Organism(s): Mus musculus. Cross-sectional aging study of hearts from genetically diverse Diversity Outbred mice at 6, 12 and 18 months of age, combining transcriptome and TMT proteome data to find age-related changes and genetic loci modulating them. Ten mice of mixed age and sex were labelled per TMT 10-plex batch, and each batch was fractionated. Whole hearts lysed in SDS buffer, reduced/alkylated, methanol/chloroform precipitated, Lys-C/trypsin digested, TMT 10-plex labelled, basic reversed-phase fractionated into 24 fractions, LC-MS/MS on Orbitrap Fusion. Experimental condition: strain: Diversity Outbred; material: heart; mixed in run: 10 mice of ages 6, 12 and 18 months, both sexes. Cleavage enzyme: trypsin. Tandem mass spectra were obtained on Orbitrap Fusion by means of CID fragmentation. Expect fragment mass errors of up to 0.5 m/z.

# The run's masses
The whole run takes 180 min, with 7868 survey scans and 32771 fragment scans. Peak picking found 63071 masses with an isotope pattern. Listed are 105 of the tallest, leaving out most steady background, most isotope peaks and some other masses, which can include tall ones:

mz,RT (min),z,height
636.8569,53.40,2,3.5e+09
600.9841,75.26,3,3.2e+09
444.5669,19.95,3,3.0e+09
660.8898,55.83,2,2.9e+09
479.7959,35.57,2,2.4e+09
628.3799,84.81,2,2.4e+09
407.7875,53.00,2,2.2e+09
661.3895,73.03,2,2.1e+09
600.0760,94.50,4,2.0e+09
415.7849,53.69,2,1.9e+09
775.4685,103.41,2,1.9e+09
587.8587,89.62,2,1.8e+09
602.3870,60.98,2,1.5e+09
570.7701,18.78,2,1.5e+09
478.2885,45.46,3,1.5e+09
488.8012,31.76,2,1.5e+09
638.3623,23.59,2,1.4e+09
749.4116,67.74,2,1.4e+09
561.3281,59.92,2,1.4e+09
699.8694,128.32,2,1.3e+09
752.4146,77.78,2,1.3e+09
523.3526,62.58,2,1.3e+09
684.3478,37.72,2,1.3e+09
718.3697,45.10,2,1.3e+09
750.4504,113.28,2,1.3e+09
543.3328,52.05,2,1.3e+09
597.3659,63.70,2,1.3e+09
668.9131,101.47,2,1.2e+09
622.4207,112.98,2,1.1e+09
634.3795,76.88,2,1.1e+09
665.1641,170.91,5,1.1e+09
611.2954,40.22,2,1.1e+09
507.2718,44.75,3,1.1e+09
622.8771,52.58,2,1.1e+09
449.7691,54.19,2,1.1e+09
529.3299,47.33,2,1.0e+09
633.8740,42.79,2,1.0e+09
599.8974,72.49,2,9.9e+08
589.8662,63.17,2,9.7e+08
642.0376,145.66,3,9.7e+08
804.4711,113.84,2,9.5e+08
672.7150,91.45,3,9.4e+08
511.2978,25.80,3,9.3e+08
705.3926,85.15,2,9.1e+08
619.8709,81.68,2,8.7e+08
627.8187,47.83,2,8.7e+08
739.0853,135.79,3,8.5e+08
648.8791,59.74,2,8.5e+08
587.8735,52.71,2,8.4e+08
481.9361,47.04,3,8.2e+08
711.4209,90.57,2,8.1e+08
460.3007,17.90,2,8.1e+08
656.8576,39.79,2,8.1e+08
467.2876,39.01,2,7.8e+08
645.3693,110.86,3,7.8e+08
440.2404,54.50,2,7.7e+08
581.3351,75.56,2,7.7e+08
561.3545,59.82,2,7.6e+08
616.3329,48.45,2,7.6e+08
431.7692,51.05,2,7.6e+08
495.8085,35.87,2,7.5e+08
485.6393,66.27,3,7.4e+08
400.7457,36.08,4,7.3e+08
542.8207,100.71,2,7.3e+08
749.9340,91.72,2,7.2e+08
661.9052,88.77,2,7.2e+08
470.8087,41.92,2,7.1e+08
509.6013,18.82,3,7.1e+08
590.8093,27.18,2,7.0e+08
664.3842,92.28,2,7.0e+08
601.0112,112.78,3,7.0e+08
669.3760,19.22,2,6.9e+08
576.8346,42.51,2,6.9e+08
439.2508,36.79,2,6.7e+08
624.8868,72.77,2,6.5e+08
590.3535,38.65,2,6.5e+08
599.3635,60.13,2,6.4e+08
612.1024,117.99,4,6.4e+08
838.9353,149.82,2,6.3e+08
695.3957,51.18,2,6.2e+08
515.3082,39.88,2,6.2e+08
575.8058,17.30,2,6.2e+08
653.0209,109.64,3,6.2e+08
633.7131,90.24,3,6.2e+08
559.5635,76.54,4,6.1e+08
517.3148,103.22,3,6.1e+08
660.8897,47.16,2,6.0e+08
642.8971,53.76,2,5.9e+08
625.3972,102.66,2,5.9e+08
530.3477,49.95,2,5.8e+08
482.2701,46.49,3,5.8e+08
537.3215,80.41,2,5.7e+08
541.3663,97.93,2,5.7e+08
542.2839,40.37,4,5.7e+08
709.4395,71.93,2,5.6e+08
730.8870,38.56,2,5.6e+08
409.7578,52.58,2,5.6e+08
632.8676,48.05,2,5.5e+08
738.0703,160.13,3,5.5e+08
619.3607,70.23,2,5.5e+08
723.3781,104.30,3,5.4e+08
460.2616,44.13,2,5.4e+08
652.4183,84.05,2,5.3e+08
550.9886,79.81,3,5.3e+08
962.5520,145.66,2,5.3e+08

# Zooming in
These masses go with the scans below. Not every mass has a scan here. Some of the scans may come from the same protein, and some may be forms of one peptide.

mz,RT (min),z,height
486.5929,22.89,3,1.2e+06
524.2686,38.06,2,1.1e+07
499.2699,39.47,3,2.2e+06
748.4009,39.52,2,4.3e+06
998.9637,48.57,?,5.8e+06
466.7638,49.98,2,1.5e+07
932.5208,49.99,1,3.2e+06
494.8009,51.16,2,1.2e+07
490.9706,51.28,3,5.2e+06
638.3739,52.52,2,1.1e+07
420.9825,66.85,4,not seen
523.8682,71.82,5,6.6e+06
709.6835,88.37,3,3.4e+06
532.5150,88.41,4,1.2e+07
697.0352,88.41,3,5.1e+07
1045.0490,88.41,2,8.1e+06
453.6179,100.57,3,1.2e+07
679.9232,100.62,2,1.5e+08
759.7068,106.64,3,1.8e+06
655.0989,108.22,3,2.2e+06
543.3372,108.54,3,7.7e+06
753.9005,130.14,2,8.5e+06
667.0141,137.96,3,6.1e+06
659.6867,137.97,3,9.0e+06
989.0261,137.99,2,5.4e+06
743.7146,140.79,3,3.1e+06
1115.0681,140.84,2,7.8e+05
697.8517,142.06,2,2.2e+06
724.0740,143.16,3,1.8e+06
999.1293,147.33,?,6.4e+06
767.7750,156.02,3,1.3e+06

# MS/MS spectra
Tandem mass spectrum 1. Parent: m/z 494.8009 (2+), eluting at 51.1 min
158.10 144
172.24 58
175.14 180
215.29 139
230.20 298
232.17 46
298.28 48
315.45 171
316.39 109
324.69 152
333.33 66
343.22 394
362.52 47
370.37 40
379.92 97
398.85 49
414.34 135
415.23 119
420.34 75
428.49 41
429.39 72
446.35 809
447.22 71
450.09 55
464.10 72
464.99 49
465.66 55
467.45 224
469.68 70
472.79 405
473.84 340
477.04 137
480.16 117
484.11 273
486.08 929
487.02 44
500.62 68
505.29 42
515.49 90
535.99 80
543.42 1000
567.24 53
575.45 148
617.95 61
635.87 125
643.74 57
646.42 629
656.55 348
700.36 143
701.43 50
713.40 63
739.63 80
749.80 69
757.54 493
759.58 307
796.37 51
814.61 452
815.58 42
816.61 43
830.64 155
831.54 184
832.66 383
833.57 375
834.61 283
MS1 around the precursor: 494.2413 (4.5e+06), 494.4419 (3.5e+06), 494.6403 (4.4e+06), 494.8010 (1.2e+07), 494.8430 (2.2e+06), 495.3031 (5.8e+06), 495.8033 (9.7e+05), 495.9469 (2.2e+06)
Possible peptides:
  (tmt)-LAELTGR - 99%
From: Pyruvate dehydrogenase E1 component subunit alpha, somatic form, mitochondrial (Pdha1, P35486) (or a close relative)
Ions assigned:
158.10 y1-17
175.14 y1
232.17 y2
315.45 a1
333.33 y3
343.22 b1
414.34 b2
429.39 y4-17
446.35 y4
447.22 y4+i
486.08 precursor-18(2+)
515.49 a3
543.42 b3
575.45 y5
646.42 y6
656.55 b4
739.63 b5-18
757.54 b5
814.61 b6
815.58 b6+i

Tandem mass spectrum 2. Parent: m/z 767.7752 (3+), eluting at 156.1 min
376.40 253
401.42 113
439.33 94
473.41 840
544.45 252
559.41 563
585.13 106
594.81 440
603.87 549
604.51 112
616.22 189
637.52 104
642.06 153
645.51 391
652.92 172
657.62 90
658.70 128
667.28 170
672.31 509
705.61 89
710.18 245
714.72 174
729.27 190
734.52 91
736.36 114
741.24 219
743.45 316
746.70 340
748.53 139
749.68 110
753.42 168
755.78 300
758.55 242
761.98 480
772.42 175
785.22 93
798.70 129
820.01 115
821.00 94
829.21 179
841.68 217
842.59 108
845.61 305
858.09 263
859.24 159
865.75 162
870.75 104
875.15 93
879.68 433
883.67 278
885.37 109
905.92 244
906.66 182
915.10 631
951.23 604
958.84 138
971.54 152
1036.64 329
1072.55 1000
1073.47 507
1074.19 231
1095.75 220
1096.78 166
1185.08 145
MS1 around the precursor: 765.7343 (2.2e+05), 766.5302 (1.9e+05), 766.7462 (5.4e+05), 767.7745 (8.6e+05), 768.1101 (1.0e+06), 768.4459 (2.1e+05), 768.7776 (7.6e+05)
Possible peptides:
  (tmt)-GNPSGIQPDLLISLTAPK(tmt) with a sodium ion in place of a proton (+21.982 Da); the site is not settled - 90%
From: NAD(P)H-hydrate epimerase (Naxe, Q8K4Z3)
Ions assigned:
376.40 y1
401.42 b2
473.41 y2
544.45 y3
559.41 b9(2+)
645.51 y4
672.31 b11(2+)
710.18 y11(2+)
729.27 b12(2+)
758.55 y5
761.98 precursor-18(3+)
772.42 b13(2+)
820.01 b14-18(2+)
829.21 b14(2+)
845.61 y6
870.75 b15-18(2+)
879.68 b15(2+)
883.67 b7
915.10 b16(2+)
951.23 y16(2+)

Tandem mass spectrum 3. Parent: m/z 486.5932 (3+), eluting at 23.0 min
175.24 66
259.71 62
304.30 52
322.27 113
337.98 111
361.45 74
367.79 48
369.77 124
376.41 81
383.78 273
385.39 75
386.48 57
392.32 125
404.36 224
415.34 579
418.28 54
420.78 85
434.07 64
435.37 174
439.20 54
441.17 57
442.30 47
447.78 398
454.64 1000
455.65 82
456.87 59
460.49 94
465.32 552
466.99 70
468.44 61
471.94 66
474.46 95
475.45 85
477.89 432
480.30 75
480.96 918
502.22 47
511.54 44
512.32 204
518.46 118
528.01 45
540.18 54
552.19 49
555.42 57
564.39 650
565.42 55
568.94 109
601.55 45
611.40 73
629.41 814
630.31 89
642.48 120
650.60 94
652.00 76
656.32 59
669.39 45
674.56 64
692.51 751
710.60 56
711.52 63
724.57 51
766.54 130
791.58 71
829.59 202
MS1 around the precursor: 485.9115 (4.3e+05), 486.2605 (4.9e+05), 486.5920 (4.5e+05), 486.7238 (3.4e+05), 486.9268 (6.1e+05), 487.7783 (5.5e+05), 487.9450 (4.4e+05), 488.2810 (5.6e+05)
Possible peptides:
  (tmt)-SSPQHQELFR - 99%
From: Very long-chain specific acyl-CoA dehydrogenase, mitochondrial (Acadvl, P50544)
Ions assigned:
175.24 y1
304.30 y2-18
322.27 y2
337.98 y5-18(2+)
376.41 a2
383.78 b5(2+)
404.36 b2
415.34 y6(2+)
435.37 y3
447.78 b6(2+)
480.96 precursor-18(3+)
512.32 b7(2+)
528.01 y8(2+)
564.39 y4
565.42 y4+i
568.94 b8(2+)
611.40 b4-18
629.41 b4
630.31 b4+i
642.48 b9(2+)
692.51 y5
766.54 b5
829.59 y6

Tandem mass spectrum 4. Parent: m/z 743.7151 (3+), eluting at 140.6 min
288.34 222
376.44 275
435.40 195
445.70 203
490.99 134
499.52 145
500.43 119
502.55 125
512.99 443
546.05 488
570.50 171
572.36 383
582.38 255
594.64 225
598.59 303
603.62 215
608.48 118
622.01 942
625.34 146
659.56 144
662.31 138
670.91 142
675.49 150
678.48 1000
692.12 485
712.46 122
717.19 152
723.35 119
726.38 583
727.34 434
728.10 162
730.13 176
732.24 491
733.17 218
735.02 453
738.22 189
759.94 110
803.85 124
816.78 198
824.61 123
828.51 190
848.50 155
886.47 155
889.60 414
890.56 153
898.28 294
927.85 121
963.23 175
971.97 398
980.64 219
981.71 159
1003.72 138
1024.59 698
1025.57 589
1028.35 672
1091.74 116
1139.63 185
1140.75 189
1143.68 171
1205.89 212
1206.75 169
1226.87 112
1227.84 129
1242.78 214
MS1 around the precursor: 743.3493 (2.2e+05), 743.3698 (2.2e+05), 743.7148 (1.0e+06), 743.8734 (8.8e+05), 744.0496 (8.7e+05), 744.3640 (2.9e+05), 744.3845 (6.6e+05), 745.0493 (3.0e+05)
Possible peptides:
  (tmt)-VGLVQYNSDPTDEFFLR - 99%
From: Collagen alpha-3(VI) chain (Col6a3, E9PWQ3)
Ions assigned:
288.34 y2
435.40 y3
499.52 b3
512.99 y8(2+)
546.05 b8(2+)
570.50 y9(2+) or a4
582.38 y4
598.59 b4
603.62 b9(2+)
670.91 y11(2+)
759.94 b12(2+)
816.78 y13(2+)
824.61 b13(2+)
889.60 b6
890.56 b6+i
898.28 b14(2+)
971.97 b15(2+)
1003.72 b7
1024.59 y8
1028.35 b16(2+)
1139.63 y9

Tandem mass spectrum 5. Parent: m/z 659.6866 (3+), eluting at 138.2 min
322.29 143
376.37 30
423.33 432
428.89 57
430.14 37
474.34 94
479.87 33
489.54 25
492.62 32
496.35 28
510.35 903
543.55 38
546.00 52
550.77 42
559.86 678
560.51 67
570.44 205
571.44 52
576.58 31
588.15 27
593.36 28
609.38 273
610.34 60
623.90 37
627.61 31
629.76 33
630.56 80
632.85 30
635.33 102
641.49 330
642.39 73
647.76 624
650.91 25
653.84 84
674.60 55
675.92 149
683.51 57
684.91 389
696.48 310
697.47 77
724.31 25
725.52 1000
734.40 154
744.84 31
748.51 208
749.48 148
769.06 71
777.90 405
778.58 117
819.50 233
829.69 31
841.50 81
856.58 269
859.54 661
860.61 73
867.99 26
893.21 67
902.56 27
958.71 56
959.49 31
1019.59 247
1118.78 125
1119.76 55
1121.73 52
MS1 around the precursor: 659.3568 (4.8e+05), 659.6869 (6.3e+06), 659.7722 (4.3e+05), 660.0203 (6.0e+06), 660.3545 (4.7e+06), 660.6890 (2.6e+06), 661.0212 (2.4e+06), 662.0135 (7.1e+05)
Possible peptides:
  (tmt)-ISLSPEYVYSVSTFR - 99%
From: Collagen alpha-3(VI) chain (Col6a3, E9PWQ3)
Ions assigned:
322.29 y2
423.33 y3
479.87 y8(2+)
510.35 y4
543.55 b3
559.86 b8(2+)
609.38 y5
610.34 y5+i
630.56 b4
641.49 b9(2+)
653.84 precursor-18(3+)
674.60 y11(2+)
675.92 b10-18(2+)
684.91 b10(2+)
696.48 y6
697.47 y6+i
725.52 b11-18(2+)
734.40 b11(2+)
777.90 b12(2+)
819.50 b13-18(2+)
841.50 y7-18
856.58 b6
859.54 y7
860.61 y7+i
958.71 y8
1019.59 b7
1118.78 b8
1119.76 b8+i
1121.73 y9

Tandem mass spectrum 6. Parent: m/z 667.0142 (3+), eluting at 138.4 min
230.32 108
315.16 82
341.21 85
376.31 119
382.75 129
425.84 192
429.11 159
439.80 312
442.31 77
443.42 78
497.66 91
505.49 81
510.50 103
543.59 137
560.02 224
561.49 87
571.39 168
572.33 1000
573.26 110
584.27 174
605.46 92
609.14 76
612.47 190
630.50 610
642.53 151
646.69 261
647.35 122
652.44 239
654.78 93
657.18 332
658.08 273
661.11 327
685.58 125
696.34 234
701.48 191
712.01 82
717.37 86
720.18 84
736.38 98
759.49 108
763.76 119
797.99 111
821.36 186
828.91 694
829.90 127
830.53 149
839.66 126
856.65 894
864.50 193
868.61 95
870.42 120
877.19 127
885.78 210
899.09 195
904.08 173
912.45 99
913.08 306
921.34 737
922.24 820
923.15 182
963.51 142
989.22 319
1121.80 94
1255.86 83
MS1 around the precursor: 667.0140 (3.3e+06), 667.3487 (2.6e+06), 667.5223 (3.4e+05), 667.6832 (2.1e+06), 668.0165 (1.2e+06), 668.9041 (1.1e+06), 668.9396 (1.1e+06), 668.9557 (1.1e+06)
Against scan 5, the neutral mass is about 21.98 Da heavier. Recurring here: scan 5's b4, y4, y5 and y6. Shifted by that mass, divided by the ion's charge: that scan's b9(2+) to 652.44, y11(2+) to 685.58.
Possible peptides:
  (tmt)-ISLSPEYVYSVSTFR with a sodium ion in place of a proton (+21.982 Da) (unlocalised) - 90%
From: Collagen alpha-3(VI) chain (Col6a3, E9PWQ3)
Ions assigned:
439.80 b6(2+)
510.50 y4
561.49 y9(2+)
609.14 y5
612.47 b4-18
630.50 b4
652.44 b9(2+)
661.11 precursor-18(3+)
685.58 y11(2+)
696.34 y6
736.38 b11-18(2+)
828.91 y14(2+)
830.53 b13-18(2+)
839.66 b13(2+)
904.08 b14-18(2+)
913.08 b14(2+)

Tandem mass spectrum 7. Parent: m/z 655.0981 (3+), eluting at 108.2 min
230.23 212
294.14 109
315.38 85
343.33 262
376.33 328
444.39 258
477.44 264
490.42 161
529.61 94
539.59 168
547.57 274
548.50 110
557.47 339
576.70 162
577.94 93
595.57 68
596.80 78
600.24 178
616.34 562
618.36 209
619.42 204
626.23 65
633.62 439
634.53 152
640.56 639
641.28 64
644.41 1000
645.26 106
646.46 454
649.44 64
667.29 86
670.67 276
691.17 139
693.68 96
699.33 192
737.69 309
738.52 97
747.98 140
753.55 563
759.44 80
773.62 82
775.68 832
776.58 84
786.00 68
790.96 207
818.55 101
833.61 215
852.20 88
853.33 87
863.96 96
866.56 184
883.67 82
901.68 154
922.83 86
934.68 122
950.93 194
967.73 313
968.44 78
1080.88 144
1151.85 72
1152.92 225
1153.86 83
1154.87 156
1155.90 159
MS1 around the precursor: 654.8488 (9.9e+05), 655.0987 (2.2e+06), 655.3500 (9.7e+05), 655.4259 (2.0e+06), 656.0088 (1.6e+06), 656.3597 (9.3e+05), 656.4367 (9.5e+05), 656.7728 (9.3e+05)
Possible peptides: unidentified

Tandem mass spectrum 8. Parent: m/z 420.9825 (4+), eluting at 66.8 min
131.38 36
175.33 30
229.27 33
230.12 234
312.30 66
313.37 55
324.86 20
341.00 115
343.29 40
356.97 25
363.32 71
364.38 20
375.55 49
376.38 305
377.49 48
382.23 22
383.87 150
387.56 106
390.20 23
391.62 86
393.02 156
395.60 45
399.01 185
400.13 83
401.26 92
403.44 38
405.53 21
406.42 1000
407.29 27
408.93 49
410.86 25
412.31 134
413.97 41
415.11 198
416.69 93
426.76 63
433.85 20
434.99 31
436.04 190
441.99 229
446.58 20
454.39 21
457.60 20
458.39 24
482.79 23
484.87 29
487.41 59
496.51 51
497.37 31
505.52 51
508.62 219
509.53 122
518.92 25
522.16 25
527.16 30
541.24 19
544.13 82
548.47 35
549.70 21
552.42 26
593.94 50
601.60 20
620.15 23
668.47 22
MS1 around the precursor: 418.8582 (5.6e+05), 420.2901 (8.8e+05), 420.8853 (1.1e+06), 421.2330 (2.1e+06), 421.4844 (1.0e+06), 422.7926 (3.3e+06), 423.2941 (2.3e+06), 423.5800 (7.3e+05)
Possible peptides:
  (tmt)-IHNFGVIQEK(tmt) with a calcium ion in place of two protons (+37.947 Da); the site is not settled - 90%
From: Very long-chain specific acyl-CoA dehydrogenase, mitochondrial (Acadvl, P50544)
Ions assigned:
343.29 b1
376.38 y1
377.49 y1+i
393.02 y4(2+)
416.69 precursor-18(4+)
544.13 y7(2+)

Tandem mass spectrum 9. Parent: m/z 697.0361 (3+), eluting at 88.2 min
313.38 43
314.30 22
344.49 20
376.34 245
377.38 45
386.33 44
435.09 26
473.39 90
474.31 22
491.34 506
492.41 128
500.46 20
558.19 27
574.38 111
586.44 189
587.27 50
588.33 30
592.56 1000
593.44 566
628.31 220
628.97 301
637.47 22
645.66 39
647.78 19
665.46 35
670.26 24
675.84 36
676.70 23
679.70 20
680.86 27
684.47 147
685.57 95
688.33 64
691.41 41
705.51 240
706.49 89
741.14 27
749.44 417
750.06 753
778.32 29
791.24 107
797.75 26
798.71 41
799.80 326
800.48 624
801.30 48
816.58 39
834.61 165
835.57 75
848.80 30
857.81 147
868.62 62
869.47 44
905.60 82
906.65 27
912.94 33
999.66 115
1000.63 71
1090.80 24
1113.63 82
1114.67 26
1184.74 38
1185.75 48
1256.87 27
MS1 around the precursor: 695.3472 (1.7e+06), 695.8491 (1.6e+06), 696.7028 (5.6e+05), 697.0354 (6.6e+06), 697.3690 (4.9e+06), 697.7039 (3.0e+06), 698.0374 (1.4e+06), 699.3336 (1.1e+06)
Possible peptides:
  (tmt)-QDLPNAMNAAEITDK(tmt) - 99%
From: ADP-ribosylation factor 1 (Arf1, P84078) (or a close relative)
Ions assigned:
376.34 y1
377.38 y1+i
473.39 b2
474.31 b2+i
491.34 y2
492.41 y2+i
574.38 y3-18
586.44 b3
587.27 b3+i
592.56 y3
628.31 b10(2+)
665.46 b4-18
705.51 y4
706.49 y4+i
749.44 b12(2+)
791.24 b13-18(2+)
799.80 b13(2+)
816.58 y5-18
834.61 y5
835.57 y5+i
857.81 b14(2+) or y14-18(2+)
868.62 b6
869.47 b6+i
905.60 y6
906.65 y6+i
999.66 b7
1000.63 b7+i
1090.80 y8
1113.63 b8
1114.67 b8+i
1184.74 b9

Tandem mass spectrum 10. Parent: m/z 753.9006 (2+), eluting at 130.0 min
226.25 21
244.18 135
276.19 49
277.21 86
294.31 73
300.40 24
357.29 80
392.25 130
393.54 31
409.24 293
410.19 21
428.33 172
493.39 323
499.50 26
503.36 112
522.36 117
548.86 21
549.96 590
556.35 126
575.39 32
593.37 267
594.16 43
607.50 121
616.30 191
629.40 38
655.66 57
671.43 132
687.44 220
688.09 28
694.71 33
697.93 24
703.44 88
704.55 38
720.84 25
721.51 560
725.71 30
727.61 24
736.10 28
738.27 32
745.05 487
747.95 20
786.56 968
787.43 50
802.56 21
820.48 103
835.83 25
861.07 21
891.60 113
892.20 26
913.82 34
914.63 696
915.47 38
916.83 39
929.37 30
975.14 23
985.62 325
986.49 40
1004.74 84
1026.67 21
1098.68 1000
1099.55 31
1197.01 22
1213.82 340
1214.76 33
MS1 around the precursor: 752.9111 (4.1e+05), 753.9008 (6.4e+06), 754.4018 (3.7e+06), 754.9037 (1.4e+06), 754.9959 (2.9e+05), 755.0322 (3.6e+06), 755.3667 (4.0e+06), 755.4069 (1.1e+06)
Possible peptides:
  (tmt)-SGELAVQALDQF - 99%
From: Very long-chain specific acyl-CoA dehydrogenase, mitochondrial (Acadvl, P50544)
Ions assigned:
276.19 y2-18
277.21 y2-17
294.31 y2
357.29 b2-17
392.25 y3-17
409.24 y3
410.19 y3+i
503.36 b3
522.36 y4
575.39 y5-18
593.37 y5
616.30 b4
687.44 b5
703.44 y6-18
704.55 y6-18+i
721.51 y6
745.05 precursor-18(2+)
786.56 b6
787.43 b6+i
802.56 y7-18
820.48 y7
891.60 y8
914.63 b7
915.47 b7+i
985.62 b8
986.49 b8+i
1004.74 y9
1098.68 b9
1099.55 b9+i
1213.82 b10
1214.76 b10+i

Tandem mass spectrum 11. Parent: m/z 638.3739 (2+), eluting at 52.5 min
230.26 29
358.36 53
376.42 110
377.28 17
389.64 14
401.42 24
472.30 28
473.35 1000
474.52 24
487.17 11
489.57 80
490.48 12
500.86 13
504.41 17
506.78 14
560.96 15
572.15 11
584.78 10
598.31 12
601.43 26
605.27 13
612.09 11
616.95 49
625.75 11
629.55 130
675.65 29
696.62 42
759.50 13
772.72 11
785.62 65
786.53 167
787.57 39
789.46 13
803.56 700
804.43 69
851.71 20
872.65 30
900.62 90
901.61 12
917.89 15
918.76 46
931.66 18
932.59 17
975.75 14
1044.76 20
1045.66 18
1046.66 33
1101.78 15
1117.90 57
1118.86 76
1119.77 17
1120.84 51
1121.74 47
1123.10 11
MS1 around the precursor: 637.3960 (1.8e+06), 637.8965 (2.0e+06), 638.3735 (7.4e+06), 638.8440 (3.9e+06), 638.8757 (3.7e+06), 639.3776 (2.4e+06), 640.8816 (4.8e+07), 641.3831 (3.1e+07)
Possible peptides:
  (tmt)-GAN(deam)QWIK(tmt) - 95%
From: Pyruvate dehydrogenase E1 component subunit alpha, somatic form, mitochondrial (Pdha1, P35486)
Ions assigned:
376.42 y1
377.28 y1+i
473.35 b3
474.52 b3+i
489.57 y2
490.48 y2+i
601.43 b4
629.55 precursor-18(2+)
675.65 y3
785.62 y4-18
786.53 y4-17
803.56 y4
804.43 y4+i
872.65 a6
900.62 b6
918.76 y5

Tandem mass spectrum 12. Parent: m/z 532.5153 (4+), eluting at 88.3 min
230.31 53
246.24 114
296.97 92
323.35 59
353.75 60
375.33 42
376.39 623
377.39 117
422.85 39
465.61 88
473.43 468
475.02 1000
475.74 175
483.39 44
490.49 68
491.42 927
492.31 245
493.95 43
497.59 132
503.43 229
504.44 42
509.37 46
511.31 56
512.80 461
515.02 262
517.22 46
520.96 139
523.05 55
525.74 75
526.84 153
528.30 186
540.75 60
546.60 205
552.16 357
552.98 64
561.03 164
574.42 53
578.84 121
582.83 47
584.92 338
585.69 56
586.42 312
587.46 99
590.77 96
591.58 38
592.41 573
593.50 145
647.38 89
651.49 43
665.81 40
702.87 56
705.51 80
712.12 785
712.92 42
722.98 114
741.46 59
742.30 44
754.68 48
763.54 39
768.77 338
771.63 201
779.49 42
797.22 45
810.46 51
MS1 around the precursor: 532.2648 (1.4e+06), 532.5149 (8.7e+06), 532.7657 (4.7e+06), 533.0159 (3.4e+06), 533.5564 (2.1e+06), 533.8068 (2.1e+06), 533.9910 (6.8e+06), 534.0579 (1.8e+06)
Relative to scan 9, this peptide measures about 37.95 Da heavier. Recurring here: scan 9's b2, b3, y1, y2, y3 and y4. Moved by the same mass, divided by the ion's charge: that scan's b12(2+) to 768.77.
Possible peptides:
  (tmt)-QDLPNAMNAAEITDK(tmt) with a calcium ion in place of two protons (+37.947 Da) (unlocalised) - 90%
From: ADP-ribosylation factor 1 (Arf1, P84078) (or a close relative)
Ions assigned:
246.24 y2(2+)
296.97 y3(2+)
376.39 y1
377.39 y1+i
473.43 b2
491.42 y2
492.31 y2+i
528.30 precursor-18(4+)
574.42 y3-18
586.42 b3
587.46 b3+i
592.41 y3
593.50 y3+i
705.51 y4
712.12 b11(2+)
722.98 y11(2+)
768.77 b12(2+)
771.63 y12(2+)
779.49 b5-18

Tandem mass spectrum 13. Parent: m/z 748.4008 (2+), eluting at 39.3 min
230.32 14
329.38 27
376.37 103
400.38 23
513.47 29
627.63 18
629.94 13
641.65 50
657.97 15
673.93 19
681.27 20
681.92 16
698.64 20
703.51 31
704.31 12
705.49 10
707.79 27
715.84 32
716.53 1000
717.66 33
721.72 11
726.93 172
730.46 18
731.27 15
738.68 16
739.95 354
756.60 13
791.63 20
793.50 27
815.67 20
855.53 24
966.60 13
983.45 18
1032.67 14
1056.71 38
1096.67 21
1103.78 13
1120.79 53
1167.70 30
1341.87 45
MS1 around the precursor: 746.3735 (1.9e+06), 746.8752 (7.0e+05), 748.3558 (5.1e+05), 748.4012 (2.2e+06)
Possible peptides:
  (tmt)-VALQGC(cam)M(ox)DK(tmt) - 99%
From: Very long-chain specific acyl-CoA dehydrogenase, mitochondrial (Acadvl, P50544)
Ions assigned:
329.38 b1
376.37 y1
400.38 b2
513.47 b3
641.65 b4
855.53 y5
1096.67 y7
1120.79 b8
1167.70 y8

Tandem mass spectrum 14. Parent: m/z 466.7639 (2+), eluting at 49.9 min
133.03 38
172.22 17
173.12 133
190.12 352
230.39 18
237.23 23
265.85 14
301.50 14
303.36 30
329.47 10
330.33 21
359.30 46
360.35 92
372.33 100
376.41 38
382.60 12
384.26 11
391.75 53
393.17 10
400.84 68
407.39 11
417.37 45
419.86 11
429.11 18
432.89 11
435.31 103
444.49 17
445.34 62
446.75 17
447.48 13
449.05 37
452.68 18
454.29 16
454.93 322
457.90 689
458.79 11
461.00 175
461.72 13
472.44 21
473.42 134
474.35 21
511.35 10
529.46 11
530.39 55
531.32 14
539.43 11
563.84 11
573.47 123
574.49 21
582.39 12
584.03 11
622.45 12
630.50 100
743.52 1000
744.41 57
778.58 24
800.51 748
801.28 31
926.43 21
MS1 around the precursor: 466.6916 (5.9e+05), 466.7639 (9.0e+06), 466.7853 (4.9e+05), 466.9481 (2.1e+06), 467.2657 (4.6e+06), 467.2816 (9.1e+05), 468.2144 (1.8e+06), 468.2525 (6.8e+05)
Possible peptides:
  (tmt)-ELTGLGN - 99%
From: Very long-chain specific acyl-CoA dehydrogenase, mitochondrial (Acadvl, P50544)
Ions assigned:
133.03 y1
173.12 y2-17
190.12 y2
303.36 y3
359.30 b1
360.35 y4
457.90 precursor-18(2+)
461.00 y5
472.44 b2
573.47 b3
630.50 b4
743.52 b5
744.41 b5+i
800.51 b6

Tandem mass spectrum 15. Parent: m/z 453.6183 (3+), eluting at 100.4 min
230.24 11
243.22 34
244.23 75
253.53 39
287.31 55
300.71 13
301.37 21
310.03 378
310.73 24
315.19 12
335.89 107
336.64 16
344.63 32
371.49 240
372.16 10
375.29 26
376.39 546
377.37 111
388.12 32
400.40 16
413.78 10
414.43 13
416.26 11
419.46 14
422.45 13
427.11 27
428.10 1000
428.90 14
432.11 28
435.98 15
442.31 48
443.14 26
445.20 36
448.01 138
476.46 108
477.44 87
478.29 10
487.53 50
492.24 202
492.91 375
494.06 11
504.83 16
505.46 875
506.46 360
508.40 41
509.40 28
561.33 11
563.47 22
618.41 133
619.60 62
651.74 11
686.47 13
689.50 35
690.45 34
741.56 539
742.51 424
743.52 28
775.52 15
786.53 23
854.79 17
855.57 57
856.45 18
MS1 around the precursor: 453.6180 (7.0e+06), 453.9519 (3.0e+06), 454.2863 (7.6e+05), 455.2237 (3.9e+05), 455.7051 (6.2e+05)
Possible peptides:
  (tmt)-FVPPALEK(tmt) - 99%
From: NAD(P)H-hydrate epimerase (Naxe, Q8K4Z3)
Ions assigned:
310.03 y3(2+)
335.89 b4(2+)
371.49 b5(2+)
376.39 y1
428.10 b6(2+)
442.31 y6(2+)
448.01 precursor-18(3+)
476.46 b2
492.24 y7(2+) or b7(2+)
505.46 y2
506.46 y2+i
618.41 y3
619.60 y3+i
689.50 y4
741.56 b5
786.53 y5

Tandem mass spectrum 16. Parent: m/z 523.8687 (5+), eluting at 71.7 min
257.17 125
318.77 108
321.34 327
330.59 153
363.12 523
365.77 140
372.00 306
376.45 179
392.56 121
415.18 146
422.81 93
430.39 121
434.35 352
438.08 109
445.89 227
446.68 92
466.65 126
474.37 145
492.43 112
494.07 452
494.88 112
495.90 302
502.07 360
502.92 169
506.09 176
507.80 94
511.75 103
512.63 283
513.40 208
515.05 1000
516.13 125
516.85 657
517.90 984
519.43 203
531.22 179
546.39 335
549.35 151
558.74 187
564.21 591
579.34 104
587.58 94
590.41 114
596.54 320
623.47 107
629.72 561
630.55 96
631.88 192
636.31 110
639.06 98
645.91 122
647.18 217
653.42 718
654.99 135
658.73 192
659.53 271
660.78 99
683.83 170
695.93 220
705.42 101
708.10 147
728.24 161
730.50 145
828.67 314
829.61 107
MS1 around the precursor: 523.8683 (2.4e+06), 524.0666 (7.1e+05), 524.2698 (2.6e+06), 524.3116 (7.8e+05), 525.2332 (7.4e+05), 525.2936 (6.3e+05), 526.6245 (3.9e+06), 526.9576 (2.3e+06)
Possible peptides:
  (tmt)-EATQAVLDK(tmt)PETLSSDASTR + a calcium ion in place of two protons (+37.947 Da) (site open) - 90%
From: Very long-chain specific acyl-CoA dehydrogenase, mitochondrial (Acadvl, P50544)
Ions assigned:
363.12 y3
430.39 b2
434.35 y4
549.35 y5
596.54 y14(3+)
629.72 y15(3+)
636.31 y6
653.42 y16(3+)
659.53 b4
705.42 y7-18
708.10 b9(2+)
730.50 b5

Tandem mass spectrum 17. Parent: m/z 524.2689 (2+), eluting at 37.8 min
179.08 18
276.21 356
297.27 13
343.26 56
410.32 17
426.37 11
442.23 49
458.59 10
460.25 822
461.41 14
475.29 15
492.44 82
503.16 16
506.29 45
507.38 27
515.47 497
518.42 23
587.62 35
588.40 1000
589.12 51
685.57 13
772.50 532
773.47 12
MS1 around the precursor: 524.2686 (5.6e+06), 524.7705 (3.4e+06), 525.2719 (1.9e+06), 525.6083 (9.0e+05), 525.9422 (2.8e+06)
Possible peptides:
  (tmt)-SSAIPSPC(cam) - 99%
From: Very long-chain specific acyl-CoA dehydrogenase, mitochondrial (Acadvl, P50544)
Ions assigned:
179.08 y1
276.21 y2
442.23 y4-18
460.25 y4
461.41 y4+i
475.29 b3
515.47 precursor-18(2+)
588.40 b4
772.50 b6
773.47 b6+i

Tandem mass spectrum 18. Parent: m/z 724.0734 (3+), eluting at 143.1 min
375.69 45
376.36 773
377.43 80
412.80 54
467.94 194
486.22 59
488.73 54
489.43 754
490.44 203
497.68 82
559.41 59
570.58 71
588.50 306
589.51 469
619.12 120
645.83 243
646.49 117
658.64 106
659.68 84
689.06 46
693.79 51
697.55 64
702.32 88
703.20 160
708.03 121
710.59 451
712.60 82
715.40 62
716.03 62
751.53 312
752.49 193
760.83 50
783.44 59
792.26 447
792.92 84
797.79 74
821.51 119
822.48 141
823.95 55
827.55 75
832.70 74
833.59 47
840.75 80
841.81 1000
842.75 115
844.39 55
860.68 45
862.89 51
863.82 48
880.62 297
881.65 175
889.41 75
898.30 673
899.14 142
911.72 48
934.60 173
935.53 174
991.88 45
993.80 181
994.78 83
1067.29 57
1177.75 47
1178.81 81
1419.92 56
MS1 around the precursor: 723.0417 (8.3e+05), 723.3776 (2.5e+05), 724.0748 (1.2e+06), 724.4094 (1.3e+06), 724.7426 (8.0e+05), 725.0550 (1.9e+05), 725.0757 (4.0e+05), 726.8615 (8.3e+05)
Possible peptides:
  (tmt)-GGSQVYIGN(deam)ALEYVLK(tmt) - 95%
From: Collagen alpha-3(VI) chain (Col6a3, E9PWQ3)
Ions assigned:
376.36 y1
377.43 y1+i
467.94 b7(2+)
489.43 y2
490.44 y2+i
497.68 y6(2+)
559.41 b4
570.58 y3-18
588.50 y3
589.51 b10(2+)
619.12 y9(2+)
645.83 b11(2+)
710.59 b12(2+)
751.53 y4
752.49 y4+i
792.26 b13(2+)
821.51 b6
841.81 b14(2+)
880.62 y5
881.65 y5+i
898.30 b15(2+)
934.60 b7
993.80 y6
994.78 y6+i
1177.75 b10
1419.92 b12

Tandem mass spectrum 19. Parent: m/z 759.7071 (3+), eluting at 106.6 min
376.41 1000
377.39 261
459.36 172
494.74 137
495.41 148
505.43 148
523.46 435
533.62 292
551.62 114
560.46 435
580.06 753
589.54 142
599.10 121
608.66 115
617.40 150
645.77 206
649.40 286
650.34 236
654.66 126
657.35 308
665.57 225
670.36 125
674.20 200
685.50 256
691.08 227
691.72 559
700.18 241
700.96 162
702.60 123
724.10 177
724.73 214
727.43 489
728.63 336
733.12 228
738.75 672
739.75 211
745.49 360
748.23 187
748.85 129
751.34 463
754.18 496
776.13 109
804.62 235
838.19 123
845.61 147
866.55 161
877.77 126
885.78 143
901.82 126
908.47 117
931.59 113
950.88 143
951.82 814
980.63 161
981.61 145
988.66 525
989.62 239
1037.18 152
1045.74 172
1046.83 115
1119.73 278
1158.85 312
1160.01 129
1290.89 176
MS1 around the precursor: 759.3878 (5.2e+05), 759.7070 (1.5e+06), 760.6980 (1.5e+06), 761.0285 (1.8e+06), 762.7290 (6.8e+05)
Possible peptides:
  (tmt)-VADEC(cam)IQIMGGM(ox)GFM(ox)K(tmt) - 99%
From: Very long-chain specific acyl-CoA dehydrogenase, mitochondrial (Acadvl, P50544)
Ions assigned:
376.41 y1
377.39 y1+i
505.43 y2-18
523.46 y2
560.46 y8(2+)
580.06 b8(2+)
645.77 b9(2+)
670.36 y3
674.20 b10(2+)
702.60 b11(2+)
727.43 y4
754.18 precursor-18(3+)
776.13 b12(2+)
804.62 b5 or b13(2+)
931.59 y6
951.82 b15(2+)
988.66 y7
989.62 y7+i
1045.74 b7
1046.83 b7+i
1119.73 y8
1158.85 b8
1160.01 b8+i

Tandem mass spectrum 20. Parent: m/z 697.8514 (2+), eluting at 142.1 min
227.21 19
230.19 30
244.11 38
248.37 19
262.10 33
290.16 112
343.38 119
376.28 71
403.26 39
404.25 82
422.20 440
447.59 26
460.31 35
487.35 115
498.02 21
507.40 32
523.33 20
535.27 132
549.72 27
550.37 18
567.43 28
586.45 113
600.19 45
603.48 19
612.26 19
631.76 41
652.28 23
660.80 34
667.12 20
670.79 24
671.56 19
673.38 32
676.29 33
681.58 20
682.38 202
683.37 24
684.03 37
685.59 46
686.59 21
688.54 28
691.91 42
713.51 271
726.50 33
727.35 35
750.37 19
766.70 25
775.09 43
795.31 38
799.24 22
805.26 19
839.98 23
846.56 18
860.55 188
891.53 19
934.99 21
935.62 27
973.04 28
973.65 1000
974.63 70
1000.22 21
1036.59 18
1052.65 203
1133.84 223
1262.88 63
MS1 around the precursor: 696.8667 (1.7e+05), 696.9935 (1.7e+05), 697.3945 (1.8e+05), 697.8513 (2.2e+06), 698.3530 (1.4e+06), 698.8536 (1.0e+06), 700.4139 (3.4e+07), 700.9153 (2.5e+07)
Possible peptides:
  (tmt)-LPC(cam)IFIC(cam)EN - 99%
From: Pyruvate dehydrogenase E1 component subunit alpha, somatic form, mitochondrial (Pdha1, P35486)
Ions assigned:
244.11 y2-18
262.10 y2
343.38 b1
404.25 y3-18
422.20 y3
535.27 y4
682.38 y5
683.37 y5+i
685.59 a4
713.51 b4
860.55 b5
973.65 b6
974.63 b6+i
1052.65 y8
1133.84 b7

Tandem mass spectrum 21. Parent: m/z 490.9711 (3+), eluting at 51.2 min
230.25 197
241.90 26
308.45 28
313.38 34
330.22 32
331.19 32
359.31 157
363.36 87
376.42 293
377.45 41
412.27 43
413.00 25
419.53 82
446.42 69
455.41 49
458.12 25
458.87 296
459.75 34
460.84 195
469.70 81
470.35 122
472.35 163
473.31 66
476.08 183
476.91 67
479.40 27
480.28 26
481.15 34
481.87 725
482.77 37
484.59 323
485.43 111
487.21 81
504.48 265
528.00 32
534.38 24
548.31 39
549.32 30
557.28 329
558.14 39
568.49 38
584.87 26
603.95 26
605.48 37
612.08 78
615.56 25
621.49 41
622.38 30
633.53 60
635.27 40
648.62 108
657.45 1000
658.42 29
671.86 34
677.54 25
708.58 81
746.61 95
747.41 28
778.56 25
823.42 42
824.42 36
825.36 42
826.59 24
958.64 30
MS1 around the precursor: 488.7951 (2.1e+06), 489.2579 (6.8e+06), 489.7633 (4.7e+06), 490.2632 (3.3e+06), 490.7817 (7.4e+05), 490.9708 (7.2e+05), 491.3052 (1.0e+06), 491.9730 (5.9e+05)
Possible peptides:
  (tmt)-ELPRLEQK(tmt) - 99%
From: Collagen alpha-3(VI) chain (Col6a3, E9PWQ3)
Ions assigned:
359.31 b1
363.36 b4(2+)
376.42 y1
377.45 y1+i
472.35 b2
473.31 b2+i
484.59 b6(2+)
504.48 y2
557.28 y7(2+)
633.53 y3
708.58 b4-17
746.61 y4

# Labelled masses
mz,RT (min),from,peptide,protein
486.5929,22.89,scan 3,(tmt)-SSPQHQELFR,Acadvl
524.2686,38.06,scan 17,(tmt)-SSAIPSPC(cam),Acadvl
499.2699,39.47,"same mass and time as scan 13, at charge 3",(tmt)-VALQGC(cam)M(ox)DK(tmt),Acadvl
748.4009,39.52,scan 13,(tmt)-VALQGC(cam)M(ox)DK(tmt),Acadvl
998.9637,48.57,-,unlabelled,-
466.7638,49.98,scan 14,(tmt)-ELTGLGN,Acadvl
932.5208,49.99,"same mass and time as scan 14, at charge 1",(tmt)-ELTGLGN,Acadvl
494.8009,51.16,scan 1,(tmt)-LAELTGR,Pdha1 (or a close relative)
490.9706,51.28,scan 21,(tmt)-ELPRLEQK(tmt),Col6a3
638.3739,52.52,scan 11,(tmt)-GAN(deam)QWIK(tmt),Pdha1
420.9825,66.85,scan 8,"(tmt)-IHNFGVIQEK(tmt), carrying a calcium ion in place of two protons (+37.947 Da) at an undetermined site",Acadvl
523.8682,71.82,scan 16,"(tmt)-EATQAVLDK(tmt)PETLSSDASTR, carrying a calcium ion in place of two protons (+37.947 Da) at an undetermined site",Acadvl
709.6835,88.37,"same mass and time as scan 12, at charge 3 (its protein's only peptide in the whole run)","(tmt)-QDLPNAMNAAEITDK(tmt) plus a calcium ion in place of two protons (+37.947 Da), site not determined",Arf1 (or a close relative) (rests on one peptide)
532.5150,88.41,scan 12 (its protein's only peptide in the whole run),(tmt)-QDLPNAMNAAEITDK(tmt) + a calcium ion in place of two protons (+37.947 Da) (site open),Arf1 (or a close relative) (rests on one peptide)
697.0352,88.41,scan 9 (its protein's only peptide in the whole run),(tmt)-QDLPNAMNAAEITDK(tmt),Arf1 (or a close relative) (rests on one peptide)
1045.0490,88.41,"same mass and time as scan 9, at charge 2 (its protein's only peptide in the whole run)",(tmt)-QDLPNAMNAAEITDK(tmt),Arf1 (or a close relative) (rests on one peptide)
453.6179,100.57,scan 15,(tmt)-FVPPALEK(tmt),Naxe
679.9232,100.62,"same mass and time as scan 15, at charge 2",(tmt)-FVPPALEK(tmt),Naxe
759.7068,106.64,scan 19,(tmt)-VADEC(cam)IQIMGGM(ox)GFM(ox)K(tmt),Acadvl
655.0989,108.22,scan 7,unlabelled,-
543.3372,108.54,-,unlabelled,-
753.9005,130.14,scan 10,(tmt)-SGELAVQALDQF,Acadvl
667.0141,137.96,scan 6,(tmt)-ISLSPEYVYSVSTFR with a sodium ion in place of a proton (+21.982 Da); the site is not settled,Col6a3
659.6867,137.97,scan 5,(tmt)-ISLSPEYVYSVSTFR,Col6a3
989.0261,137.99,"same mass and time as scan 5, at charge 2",(tmt)-ISLSPEYVYSVSTFR,Col6a3
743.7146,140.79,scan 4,(tmt)-VGLVQYNSDPTDEFFLR,Col6a3
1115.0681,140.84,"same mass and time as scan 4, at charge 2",(tmt)-VGLVQYNSDPTDEFFLR,Col6a3
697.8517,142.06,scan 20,(tmt)-LPC(cam)IFIC(cam)EN,Pdha1
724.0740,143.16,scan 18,(tmt)-GGSQVYIGN(deam)ALEYVLK(tmt),Col6a3
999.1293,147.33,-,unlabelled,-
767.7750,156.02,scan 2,(tmt)-GNPSGIQPDLLISLTAPK(tmt) with a sodium ion in place of a proton (+21.982 Da); the site is not settled,Naxe

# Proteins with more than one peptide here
- Scans 1, 11 and 20: 3 peptides of Pyruvate dehydrogenase E1 component subunit alpha, somatic form, mitochondrial (Pdha1, P35486). These scans cover residues 135-141, 216-224 and 379-385 of its 390 residues. 1 of the peptides could also come from a close relative.
- Scans 2 and 15: 2 peptides of NAD(P)H-hydrate epimerase (Naxe, Q8K4Z3). These scans cover residues 222-239 and 256-263 of its 282 residues.
- Scans 3, 8, 10, 13, 14, 16, 17 and 19: 8 peptides of Very long-chain specific acyl-CoA dehydrogenase, mitochondrial (Acadvl, P50544). These scans cover residues 44-63, 231-238, 374-383, 430-445, 473-481, 484-490, 533-544 and 624-633 of its 656 residues.
- Scans 4, 5, 6, 18 and 21: 4 peptides of Collagen alpha-3(VI) chain (Col6a3, E9PWQ3). These scans cover residues 1303-1318, 1378-1400 and 1675-1691 of its 3284 residues.